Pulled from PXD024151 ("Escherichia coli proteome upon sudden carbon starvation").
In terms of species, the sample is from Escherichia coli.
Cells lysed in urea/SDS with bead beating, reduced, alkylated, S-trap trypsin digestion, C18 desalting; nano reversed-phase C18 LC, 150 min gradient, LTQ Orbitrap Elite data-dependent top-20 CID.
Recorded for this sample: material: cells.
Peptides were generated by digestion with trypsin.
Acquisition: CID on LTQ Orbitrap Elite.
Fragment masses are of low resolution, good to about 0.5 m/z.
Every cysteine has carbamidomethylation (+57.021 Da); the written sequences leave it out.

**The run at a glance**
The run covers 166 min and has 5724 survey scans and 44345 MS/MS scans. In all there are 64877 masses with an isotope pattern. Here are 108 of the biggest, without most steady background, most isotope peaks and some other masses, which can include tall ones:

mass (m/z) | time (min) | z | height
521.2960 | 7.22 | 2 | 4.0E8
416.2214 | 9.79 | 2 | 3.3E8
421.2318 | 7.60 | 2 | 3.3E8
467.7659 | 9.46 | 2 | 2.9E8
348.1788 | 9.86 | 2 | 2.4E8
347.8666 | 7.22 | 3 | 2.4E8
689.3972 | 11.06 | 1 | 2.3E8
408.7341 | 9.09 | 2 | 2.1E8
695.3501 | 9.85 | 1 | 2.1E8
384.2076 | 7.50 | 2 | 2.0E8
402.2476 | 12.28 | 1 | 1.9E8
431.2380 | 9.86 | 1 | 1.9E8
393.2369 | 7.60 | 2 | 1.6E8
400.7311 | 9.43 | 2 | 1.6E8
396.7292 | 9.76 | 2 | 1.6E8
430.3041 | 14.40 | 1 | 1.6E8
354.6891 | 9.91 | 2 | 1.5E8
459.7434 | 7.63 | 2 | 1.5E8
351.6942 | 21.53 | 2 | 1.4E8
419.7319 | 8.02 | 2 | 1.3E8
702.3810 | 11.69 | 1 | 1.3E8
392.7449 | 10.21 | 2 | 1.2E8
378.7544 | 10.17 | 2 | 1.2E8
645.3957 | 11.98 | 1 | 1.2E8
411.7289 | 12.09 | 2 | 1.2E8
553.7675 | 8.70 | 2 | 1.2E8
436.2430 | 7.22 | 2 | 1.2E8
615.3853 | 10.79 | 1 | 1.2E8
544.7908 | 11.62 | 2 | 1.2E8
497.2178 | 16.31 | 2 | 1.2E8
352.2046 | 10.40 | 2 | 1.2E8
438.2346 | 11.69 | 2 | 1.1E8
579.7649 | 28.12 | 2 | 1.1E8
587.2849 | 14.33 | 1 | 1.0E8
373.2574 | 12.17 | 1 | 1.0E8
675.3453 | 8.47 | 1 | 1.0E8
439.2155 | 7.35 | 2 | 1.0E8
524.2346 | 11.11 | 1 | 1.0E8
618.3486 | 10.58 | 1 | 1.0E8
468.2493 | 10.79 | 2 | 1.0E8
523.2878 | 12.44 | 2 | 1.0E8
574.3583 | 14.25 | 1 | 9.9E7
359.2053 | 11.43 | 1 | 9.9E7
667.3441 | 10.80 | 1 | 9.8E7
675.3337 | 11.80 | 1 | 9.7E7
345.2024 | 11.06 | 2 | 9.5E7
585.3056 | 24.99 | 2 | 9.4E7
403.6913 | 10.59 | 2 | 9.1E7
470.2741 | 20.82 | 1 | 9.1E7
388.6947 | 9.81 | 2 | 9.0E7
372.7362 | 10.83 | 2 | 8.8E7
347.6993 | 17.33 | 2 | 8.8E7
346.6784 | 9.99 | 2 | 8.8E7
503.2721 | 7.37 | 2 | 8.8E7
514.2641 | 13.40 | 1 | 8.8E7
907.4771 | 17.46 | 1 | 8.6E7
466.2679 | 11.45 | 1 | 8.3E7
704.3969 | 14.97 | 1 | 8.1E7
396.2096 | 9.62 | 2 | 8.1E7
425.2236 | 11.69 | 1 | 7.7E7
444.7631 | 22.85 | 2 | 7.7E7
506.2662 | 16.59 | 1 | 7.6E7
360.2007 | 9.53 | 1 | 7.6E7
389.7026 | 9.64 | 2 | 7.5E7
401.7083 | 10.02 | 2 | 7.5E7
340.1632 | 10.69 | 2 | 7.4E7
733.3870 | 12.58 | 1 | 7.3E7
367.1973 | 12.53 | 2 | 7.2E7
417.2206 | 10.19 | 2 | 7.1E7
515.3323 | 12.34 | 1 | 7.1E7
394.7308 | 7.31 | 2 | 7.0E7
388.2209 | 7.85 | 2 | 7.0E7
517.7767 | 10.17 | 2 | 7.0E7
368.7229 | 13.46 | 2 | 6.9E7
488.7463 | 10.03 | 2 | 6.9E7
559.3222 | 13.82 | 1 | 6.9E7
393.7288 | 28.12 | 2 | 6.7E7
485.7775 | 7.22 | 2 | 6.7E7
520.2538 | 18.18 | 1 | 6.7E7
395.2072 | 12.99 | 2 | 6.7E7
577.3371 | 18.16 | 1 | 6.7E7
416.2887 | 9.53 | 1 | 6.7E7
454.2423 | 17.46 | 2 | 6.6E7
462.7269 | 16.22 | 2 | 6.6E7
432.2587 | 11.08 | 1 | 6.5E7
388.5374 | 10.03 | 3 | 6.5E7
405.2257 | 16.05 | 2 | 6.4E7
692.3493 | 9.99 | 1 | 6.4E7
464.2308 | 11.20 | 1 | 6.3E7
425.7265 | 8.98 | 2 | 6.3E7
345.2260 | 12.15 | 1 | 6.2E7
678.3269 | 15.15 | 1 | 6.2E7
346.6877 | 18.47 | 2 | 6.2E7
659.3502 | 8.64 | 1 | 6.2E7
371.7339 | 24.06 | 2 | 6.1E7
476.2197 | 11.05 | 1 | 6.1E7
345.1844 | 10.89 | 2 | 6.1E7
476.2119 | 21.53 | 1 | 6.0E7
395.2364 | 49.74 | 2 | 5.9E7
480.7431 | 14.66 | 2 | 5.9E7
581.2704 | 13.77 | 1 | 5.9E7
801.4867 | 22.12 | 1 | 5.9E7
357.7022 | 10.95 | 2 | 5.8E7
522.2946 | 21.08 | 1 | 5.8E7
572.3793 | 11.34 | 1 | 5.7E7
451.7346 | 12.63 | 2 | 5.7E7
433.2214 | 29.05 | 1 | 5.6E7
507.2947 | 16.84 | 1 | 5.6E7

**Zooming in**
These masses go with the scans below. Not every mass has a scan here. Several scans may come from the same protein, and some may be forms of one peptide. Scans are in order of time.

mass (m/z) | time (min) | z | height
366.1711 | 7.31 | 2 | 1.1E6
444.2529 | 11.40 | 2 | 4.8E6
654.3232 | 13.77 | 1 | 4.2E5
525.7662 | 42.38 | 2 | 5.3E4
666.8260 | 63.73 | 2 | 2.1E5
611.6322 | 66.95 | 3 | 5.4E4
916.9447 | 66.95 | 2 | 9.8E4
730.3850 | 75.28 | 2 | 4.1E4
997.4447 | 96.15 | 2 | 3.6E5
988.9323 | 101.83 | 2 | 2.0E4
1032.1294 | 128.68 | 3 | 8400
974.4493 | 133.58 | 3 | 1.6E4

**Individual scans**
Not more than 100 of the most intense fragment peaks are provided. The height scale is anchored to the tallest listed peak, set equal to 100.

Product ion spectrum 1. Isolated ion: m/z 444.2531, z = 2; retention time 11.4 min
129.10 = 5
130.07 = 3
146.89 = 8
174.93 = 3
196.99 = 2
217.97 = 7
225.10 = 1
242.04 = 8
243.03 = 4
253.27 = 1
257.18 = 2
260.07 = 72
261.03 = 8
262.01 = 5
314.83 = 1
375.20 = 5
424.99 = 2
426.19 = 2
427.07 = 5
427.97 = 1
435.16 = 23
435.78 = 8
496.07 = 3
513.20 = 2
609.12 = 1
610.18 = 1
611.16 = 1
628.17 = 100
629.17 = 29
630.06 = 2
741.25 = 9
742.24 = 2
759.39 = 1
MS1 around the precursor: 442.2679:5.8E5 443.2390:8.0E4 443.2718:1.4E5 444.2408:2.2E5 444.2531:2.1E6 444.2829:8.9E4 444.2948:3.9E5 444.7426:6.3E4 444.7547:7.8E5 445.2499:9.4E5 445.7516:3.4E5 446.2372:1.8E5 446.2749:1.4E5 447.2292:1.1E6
Plausible peptides:
1) LRNEDIK - 85%
2) something unlisted - 15%
From: Probable L,D-transpeptidase YbiS (ybiS, P0AAY0)
Peaks accounted for: 129.10 (y1-18); 146.89 (y1); 242.04 (a2 or y2-18); 260.07 (y2); 375.20 (y3); 435.16 (precursor-18^2); 496.07 (b4-17); 513.20 (b4); 628.17 (b5); 629.17 (b5+i); 741.25 (b6); 742.24 (b6+i)

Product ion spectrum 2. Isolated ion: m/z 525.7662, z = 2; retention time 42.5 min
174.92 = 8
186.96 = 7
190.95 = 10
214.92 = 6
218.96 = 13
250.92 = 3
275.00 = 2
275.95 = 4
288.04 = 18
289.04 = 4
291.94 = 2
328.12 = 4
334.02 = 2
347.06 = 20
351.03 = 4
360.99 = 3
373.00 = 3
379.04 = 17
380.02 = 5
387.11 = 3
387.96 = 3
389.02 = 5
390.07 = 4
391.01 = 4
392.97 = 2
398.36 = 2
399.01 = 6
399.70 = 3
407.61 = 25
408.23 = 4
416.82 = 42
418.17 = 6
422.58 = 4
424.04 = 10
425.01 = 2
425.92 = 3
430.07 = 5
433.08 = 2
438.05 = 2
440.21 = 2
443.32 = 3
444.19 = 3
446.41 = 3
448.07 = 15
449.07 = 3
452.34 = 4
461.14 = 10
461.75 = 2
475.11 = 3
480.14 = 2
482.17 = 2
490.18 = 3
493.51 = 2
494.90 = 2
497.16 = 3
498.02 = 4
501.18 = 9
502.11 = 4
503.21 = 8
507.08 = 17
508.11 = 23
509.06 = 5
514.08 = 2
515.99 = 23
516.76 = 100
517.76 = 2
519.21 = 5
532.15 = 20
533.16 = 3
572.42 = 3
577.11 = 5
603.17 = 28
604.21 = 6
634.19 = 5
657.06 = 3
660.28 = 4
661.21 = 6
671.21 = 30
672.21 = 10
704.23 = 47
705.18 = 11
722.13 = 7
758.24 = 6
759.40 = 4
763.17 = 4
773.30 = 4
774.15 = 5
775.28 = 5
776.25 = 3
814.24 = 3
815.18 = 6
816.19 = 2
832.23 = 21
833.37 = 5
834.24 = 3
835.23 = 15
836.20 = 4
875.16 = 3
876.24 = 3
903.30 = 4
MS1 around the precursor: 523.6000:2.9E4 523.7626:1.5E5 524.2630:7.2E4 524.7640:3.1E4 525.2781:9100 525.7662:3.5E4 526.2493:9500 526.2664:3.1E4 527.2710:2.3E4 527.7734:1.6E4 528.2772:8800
Plausible peptides:
1) FAQTADEIR - 99%
From: Putative transposase InsL for insertion sequence element IS186A (insL1, P0CF91)
Peaks accounted for: 174.92 (y1); 190.95 (a2); 218.96 (b2); 288.04 (y2); 347.06 (b3); 407.61 (y7-18^2); 416.82 (y7^2); 430.07 (b4-18); 448.07 (b4); 449.07 (b4+i); 501.18 (b5-18); 514.08 (y4-18); 516.76 (precursor-18^2); 519.21 (b5); 532.15 (y4); 533.16 (y4+i); 603.17 (y5); 604.21 (y5+i); 634.19 (b6); 704.23 (y6); 705.18 (y6+i); 763.17 (b7); 814.24 (y7-18); 832.23 (y7); 833.37 (y7+i); 876.24 (b8); 903.30 (y8)

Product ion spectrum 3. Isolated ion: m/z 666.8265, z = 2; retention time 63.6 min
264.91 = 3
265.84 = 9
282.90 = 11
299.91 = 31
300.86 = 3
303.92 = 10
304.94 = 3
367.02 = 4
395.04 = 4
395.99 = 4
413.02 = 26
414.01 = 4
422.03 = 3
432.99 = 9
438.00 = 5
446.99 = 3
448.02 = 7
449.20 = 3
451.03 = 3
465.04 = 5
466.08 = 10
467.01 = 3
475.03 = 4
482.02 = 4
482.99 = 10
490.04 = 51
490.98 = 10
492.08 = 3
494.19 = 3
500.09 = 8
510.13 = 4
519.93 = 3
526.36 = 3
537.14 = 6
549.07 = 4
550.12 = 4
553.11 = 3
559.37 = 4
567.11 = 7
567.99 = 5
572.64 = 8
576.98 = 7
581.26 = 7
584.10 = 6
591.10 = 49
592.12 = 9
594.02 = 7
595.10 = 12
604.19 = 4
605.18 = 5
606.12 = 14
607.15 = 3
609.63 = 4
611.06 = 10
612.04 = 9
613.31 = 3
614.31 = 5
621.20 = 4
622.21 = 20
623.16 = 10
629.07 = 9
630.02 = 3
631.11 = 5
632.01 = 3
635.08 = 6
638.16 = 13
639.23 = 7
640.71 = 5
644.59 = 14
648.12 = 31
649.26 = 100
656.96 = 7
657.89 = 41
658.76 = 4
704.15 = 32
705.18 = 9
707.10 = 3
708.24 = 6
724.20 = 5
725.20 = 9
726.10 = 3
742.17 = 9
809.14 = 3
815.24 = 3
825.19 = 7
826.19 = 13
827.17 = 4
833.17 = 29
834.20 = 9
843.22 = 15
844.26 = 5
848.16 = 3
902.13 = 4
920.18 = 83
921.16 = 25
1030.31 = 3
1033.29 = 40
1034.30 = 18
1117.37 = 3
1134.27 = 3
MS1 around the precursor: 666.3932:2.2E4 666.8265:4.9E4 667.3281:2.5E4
Plausible peptides:
1) NGQLSELTGEER - 99%
From: ABC transporter ATP-binding/permease protein YojI (yojI, P33941)
Peaks accounted for: 282.90 (b3-17); 299.91 (b3); 303.92 (y2); 395.04 (b4-18); 395.99 (b4-17); 413.02 (b4); 414.01 (b4+i); 432.99 (y3); 482.02 (b5-18); 482.99 (b5-17); 490.04 (y4); 490.98 (y4+i); 500.09 (b5); 591.10 (y5); 592.12 (y5+i); 611.06 (b6-18); 629.07 (b6); 630.02 (b6+i); 657.89 (precursor-18^2); 704.15 (y6); 705.18 (y6+i); 724.20 (b7-18); 725.20 (b7-17); 726.10 (b7-17+i); 742.17 (b7); 825.19 (b8-18); 826.19 (b8-17); 827.17 (b8-17+i); 833.17 (y7); 834.20 (y7+i); 843.22 (b8); 844.26 (b8+i); 920.18 (y8); 921.16 (y8+i); 1033.29 (y9); 1034.30 (y9+i)

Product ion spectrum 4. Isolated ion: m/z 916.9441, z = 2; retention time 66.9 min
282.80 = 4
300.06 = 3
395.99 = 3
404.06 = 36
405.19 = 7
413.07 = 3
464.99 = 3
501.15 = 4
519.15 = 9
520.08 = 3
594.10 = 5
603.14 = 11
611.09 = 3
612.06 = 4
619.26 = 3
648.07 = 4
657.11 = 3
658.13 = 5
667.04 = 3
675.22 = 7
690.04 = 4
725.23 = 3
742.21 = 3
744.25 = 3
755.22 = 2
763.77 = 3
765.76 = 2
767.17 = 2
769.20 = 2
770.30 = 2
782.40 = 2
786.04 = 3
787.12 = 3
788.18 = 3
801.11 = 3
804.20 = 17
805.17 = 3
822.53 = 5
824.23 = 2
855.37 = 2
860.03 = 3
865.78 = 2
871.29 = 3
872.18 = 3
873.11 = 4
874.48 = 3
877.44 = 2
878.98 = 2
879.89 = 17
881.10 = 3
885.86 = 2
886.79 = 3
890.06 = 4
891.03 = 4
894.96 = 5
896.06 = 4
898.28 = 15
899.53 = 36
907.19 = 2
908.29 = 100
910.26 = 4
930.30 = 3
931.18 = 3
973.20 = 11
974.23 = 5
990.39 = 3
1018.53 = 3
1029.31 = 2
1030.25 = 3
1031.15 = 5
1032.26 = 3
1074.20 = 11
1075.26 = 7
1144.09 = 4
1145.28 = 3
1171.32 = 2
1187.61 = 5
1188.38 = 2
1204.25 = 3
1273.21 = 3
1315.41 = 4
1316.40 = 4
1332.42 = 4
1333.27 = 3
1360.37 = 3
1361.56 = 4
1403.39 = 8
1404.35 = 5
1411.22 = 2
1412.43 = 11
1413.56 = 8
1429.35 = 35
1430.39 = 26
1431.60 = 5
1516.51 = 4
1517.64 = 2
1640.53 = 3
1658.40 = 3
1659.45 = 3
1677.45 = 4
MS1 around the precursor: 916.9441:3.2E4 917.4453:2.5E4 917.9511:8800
Relative to scan 3, the neutral mass is about 500.24 Da heavier. The peaks in common include scan 3's b3, b4 and b7. Shifted by that mass: scan 3's y2 to 804.20 (y7 here), y4 to 990.39 (y9 here).
Plausible peptides:
1) NGQLSELTGEERDAASR - 99%
From: ABC transporter ATP-binding/permease protein YojI (yojI, P33941)
Peaks accounted for: 300.06 (b3); 395.99 (b4-17); 404.06 (y4); 405.19 (y4+i); 413.07 (b4); 501.15 (y5-18); 519.15 (y5); 520.08 (y5+i); 603.14 (y11^2); 611.09 (b6-18); 612.06 (b6-17); 675.22 (y6); 725.23 (b7-17); 742.21 (b7); 804.20 (y7); 805.17 (y7+i); 908.29 (precursor-18^2); 973.20 (y9-17); 974.23 (y9-17+i); 990.39 (y9); 1029.31 (b10); 1074.20 (y10-17); 1075.26 (y10-17+i); 1315.41 (y12-18); 1412.43 (b13-17); 1413.56 (b13-17+i); 1429.35 (b13); 1430.39 (b13+i); 1640.53 (b16-18)

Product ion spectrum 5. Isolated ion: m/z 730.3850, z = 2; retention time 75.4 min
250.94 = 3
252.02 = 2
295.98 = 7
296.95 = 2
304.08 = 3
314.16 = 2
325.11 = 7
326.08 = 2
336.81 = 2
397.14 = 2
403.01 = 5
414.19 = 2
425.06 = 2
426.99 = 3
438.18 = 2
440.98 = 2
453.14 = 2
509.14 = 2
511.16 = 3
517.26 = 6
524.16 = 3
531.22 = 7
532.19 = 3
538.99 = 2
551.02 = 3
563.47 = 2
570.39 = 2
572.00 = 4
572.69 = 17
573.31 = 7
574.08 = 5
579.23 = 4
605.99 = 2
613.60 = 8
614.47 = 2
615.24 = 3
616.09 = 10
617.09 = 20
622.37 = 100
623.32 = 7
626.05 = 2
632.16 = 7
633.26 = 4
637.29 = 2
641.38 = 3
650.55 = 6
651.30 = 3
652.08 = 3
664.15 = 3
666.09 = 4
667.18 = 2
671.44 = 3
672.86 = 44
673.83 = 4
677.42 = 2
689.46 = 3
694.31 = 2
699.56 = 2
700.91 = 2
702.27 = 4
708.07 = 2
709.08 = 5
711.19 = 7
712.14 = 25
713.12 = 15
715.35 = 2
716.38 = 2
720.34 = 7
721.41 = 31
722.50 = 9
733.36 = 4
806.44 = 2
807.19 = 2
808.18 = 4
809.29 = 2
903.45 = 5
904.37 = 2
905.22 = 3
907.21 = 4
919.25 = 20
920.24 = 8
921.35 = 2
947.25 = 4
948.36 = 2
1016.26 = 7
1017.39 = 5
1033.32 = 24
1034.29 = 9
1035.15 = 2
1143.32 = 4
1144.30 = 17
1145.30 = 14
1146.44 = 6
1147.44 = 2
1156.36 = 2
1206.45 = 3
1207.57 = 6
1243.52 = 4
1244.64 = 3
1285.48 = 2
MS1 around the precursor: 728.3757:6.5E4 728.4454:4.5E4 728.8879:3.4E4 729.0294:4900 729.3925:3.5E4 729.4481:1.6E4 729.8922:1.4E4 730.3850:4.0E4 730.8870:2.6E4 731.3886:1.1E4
Plausible peptides:
1) DTPINWTTKVER - 99%
From: Probable L,D-transpeptidase YbiS (ybiS, P0AAY0)
Peaks accounted for: 295.98 (b3-18); 304.08 (y2); 403.01 (y3); 426.99 (b4); 524.16 (b5-17); 531.22 (y4); 532.19 (y4+i); 615.24 (y5-17); 622.37 (y10^2); 632.16 (y5); 633.26 (y5+i); 672.86 (y11^2); 709.08 (b6-18); 721.41 (precursor-18^2); 733.36 (y6); 919.25 (y7); 920.24 (y7+i); 1033.32 (y8); 1034.29 (y8+i); 1156.36 (b10); 1243.52 (y10); 1244.64 (y10+i); 1285.48 (b11)

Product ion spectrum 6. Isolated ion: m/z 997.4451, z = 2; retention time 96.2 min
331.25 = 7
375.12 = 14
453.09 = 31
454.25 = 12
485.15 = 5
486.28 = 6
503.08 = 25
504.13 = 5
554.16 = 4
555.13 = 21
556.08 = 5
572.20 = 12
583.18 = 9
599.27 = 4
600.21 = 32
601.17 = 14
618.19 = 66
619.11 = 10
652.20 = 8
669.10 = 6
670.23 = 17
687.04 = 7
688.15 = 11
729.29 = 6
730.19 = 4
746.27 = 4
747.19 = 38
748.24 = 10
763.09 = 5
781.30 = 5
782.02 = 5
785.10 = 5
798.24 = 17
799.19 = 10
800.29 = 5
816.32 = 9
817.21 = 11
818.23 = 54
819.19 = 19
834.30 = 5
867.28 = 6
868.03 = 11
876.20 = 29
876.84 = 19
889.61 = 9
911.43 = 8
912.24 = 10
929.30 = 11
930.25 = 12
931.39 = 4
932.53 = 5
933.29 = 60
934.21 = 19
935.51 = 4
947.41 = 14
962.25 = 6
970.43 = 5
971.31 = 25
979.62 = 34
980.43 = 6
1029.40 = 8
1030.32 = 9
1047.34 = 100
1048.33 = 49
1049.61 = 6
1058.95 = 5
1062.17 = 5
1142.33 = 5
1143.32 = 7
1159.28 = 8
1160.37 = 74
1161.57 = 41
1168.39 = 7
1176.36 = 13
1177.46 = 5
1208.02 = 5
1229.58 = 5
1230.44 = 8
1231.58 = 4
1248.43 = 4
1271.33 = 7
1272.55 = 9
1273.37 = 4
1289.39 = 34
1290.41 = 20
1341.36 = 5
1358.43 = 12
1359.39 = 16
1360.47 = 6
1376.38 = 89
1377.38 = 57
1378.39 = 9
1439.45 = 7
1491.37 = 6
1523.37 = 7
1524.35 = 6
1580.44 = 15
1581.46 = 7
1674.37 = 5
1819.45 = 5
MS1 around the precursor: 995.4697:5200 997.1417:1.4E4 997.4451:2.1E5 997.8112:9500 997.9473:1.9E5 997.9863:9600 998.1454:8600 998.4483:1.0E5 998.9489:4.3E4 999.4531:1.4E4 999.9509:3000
Plausible peptides:
1) EIGNGFSELNDAEDQAER - 99%
From: Lysine--tRNA ligase, heat inducible (lysU, P0A8N6)
Peaks accounted for: 375.12 (y3); 453.09 (b5-18); 454.25 (b5-18+i); 485.15 (y4-18); 503.08 (y4); 504.13 (y4+i); 600.21 (b6-18); 618.19 (y5 or b6); 688.15 (b7-17); 729.29 (y6-18); 747.19 (y6); 748.24 (y6+i); 816.32 (b8-18); 817.21 (b8-17); 818.23 (y7); 819.19 (y7+i); 834.30 (b8); 876.20 (y16^2); 929.30 (b9-18); 930.25 (b9-17); 931.39 (b9-17+i); 933.29 (y8); 934.21 (y8+i); 947.41 (b9); 1029.40 (y9-18); 1030.32 (y9-17); 1047.34 (y9); 1048.33 (y9+i); 1142.33 (y10-18); 1143.32 (y10-17); 1159.28 (b11-17); 1160.37 (y10); 1176.36 (b11); 1177.46 (b11+i); 1230.44 (b12-17); 1231.58 (b12-17+i); 1271.33 (y11-18); 1289.39 (y11); 1290.41 (y11+i); 1358.43 (b13-18 or y12-18); 1359.39 (b13-17 or y12-17); 1376.38 (y12); 1377.38 (y12+i); 1491.37 (b14); 1580.44 (y14); 1581.46 (y14+i)

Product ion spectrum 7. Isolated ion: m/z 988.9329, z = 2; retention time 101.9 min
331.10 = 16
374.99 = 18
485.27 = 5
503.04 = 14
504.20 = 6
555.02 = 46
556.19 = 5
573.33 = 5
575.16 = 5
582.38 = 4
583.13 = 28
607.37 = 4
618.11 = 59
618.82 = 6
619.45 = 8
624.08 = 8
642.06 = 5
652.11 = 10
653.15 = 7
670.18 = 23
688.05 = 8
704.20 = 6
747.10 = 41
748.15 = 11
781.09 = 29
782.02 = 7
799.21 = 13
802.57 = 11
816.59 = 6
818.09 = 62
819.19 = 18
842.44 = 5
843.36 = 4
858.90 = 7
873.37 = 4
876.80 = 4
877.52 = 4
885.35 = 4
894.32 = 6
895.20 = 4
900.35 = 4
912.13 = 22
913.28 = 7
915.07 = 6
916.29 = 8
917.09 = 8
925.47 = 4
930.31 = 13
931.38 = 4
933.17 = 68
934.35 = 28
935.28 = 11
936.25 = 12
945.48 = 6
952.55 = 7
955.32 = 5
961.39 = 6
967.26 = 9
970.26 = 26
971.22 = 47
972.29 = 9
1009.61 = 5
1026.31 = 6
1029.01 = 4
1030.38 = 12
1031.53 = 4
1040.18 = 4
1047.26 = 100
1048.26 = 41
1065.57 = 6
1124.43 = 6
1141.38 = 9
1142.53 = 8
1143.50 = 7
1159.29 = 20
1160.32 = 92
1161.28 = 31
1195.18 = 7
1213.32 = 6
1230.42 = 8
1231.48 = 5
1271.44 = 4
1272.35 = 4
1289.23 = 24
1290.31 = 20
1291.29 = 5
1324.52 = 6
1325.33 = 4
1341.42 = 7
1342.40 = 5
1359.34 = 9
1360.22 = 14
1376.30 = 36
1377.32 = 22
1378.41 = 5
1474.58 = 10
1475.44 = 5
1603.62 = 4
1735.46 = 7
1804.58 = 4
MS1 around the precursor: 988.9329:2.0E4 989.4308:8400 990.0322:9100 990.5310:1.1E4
Relative to scan 6, the neutral mass is about 17.02 Da lighter. Shared peaks include scan 6's y4, y6, y7, y8, y9, y10, y11 and y12. Shifted by that mass: that scan's b9 to 930.31, b11 to 1159.29, b14 to 1474.58.
Plausible peptides:
1) EIGN(-nh3)GFSELNDAEDQAER - 65%
2) something unlisted - 35%
From: Lysine--tRNA ligase, heat inducible (lysU, P0A8N6), if the peptide is right
Peaks accounted for: 374.99 (y3); 503.04 (y4); 504.20 (y4+i); 583.13 (b6-18); 618.11 (y5); 670.18 (b7-18); 688.05 (b7); 747.10 (y6); 748.15 (y6+i); 799.21 (b8-18); 818.09 (y7); 819.19 (y7+i); 912.13 (b9-18); 930.31 (b9); 931.38 (b9+i); 933.17 (y8); 934.35 (y8+i); 1026.31 (b10-18); 1047.26 (y9); 1048.26 (y9+i); 1141.38 (b11-18); 1142.53 (b11-18+i); 1159.29 (b11); 1160.32 (y10); 1161.28 (y10+i); 1213.32 (b12-17); 1230.42 (b12); 1231.48 (b12+i); 1271.44 (y11-18); 1289.23 (y11); 1290.31 (y11+i); 1341.42 (b13-18); 1359.34 (b13); 1376.30 (y12); 1377.32 (y12+i); 1474.58 (b14); 1475.44 (b14+i)

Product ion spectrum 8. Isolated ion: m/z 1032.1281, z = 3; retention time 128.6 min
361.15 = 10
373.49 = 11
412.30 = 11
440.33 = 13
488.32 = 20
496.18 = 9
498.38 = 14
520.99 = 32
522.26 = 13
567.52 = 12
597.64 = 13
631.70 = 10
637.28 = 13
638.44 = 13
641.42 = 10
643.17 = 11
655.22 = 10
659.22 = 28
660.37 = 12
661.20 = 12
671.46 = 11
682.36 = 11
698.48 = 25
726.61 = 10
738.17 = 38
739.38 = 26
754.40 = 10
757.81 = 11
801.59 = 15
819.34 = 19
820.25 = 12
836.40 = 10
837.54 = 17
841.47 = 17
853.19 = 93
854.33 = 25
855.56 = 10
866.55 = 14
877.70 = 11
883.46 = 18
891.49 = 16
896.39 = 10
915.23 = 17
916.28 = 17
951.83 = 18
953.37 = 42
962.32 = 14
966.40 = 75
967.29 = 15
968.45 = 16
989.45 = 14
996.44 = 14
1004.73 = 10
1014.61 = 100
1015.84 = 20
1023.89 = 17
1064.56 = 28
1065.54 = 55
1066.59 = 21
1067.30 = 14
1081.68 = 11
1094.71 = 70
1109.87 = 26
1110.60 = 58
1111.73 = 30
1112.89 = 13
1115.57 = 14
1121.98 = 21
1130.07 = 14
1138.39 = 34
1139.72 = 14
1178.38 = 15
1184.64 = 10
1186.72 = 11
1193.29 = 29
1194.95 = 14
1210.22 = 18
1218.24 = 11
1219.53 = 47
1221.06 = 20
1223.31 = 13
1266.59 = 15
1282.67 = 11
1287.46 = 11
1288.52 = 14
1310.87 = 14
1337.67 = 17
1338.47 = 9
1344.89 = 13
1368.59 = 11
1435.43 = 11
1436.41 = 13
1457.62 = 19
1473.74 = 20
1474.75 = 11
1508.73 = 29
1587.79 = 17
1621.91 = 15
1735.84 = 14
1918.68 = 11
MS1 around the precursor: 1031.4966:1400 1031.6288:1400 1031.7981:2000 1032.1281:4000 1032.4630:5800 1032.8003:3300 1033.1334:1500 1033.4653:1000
Plausible peptides:
1) TSAVNWCPN(deam)DQTVLANEQVIDGCCWR - 30%
2) TSAVNWCPNDQ(deam)TVLANEQVIDGCCWR - 25%
3) TSAVNWCPNDQTVLAN(deam)EQVIDGCCWR - 10%
4) TSAVNWCPNDQTVLANEQVIDGCCWR via the M+1 peak - 10%
5) something unlisted - 25%
From: Leucine--tRNA ligase (leuS, P07813), if the peptide is right
Peaks accounted for (first sequence): 361.15 (y2); 520.99 (y3); 659.22 (b6); 660.37 (b6+i); 738.17 (y5); 754.40 (y12^2); 819.34 (b7); 820.25 (b7+i); 853.19 (y6); 854.33 (y6+i); 916.28 (b8); 966.40 (y7); 967.29 (y7+i); 1065.54 (y8); 1066.59 (y8+i); 1138.39 (y19^2); 1193.29 (y9); 1287.46 (b23^2); 1368.59 (y22^2); 1436.41 (y11); 1587.79 (b14)

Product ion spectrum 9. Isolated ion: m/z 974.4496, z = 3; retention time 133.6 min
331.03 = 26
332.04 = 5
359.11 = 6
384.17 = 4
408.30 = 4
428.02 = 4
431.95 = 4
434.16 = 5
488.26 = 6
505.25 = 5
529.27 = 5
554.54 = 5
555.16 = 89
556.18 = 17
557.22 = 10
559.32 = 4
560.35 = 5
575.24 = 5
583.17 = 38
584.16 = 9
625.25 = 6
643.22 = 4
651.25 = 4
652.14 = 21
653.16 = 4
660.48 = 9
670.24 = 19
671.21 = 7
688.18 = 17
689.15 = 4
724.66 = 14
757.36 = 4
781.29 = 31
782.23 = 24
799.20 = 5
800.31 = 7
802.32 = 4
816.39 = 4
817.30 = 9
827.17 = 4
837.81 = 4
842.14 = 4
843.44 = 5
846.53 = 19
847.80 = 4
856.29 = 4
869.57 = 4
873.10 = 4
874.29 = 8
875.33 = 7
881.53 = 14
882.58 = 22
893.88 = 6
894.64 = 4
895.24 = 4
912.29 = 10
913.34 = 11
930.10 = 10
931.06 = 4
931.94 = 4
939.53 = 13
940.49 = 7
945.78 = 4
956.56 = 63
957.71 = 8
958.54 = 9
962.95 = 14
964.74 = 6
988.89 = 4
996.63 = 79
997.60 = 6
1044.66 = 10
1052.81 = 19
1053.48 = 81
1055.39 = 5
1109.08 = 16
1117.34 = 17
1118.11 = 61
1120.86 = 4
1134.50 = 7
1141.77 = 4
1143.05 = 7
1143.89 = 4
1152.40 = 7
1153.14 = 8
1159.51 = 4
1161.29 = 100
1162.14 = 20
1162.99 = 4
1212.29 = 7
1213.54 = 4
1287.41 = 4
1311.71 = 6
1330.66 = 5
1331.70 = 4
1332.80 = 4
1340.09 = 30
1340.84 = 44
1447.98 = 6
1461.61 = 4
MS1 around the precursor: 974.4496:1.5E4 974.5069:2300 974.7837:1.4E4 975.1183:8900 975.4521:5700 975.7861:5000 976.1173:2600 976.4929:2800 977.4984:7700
Plausible peptides:
1) EIGN(-nh3)GFSELNDAEDQAERFQEQVNAK - 70%
2) something unlisted - 30%
From: Lysine--tRNA ligase, heat inducible (lysU, P0A8N6), if the peptide is right
Peaks accounted for: 559.32 (y5); 583.17 (b6-18); 584.16 (b6-18+i); 660.48 (y11^2); 670.24 (b7-18 or y6-18); 688.18 (b7 or y6); 724.66 (y12^2); 800.31 (b8-17); 816.39 (y7); 817.30 (b8); 846.53 (y14^2); 912.29 (b9-18); 913.34 (b9-17); 939.53 (y16^2); 996.63 (y17^2); 1053.48 (b19^2 or y18^2); 1117.34 (b20^2 or y19^2); 1159.51 (b11); 1161.29 (y20^2); 1311.71 (y23^2); 1340.09 (y24^2)

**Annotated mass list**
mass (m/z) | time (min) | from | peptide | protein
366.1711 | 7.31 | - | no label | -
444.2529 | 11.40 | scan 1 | LRNEDIK | ybiS
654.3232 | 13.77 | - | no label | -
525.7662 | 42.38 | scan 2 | FAQTADEIR | insL1
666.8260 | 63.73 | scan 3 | NGQLSELTGEER | yojI
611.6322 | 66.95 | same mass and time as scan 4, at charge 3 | NGQLSELTGEERDAASR | yojI
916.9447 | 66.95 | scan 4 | NGQLSELTGEERDAASR | yojI
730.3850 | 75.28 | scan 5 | DTPINWTTKVER | ybiS
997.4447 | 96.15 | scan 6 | EIGNGFSELNDAEDQAER | lysU
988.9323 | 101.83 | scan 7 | EIGN(-nh3)GFSELNDAEDQAER (uncertain) | lysU, if the peptide is right
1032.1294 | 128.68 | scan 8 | TSAVNWCPN(deam)DQTVLANEQVIDGCCWR (only a guess) | leuS, if the peptide is right
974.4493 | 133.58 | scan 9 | EIGN(-nh3)GFSELNDAEDQAERFQEQVNAK (uncertain) | lysU, if the peptide is right

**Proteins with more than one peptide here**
- Scans 1 and 5: 2 peptides of Probable L,D-transpeptidase YbiS (ybiS, P0AAY0). These scans cover residues 133-144 and 213-219 of its 306 residues.
- Scans 3 and 4: 2 peptides of ABC transporter ATP-binding/permease protein YojI (yojI, P33941). These scans cover residues 524-540 of its 547 residues.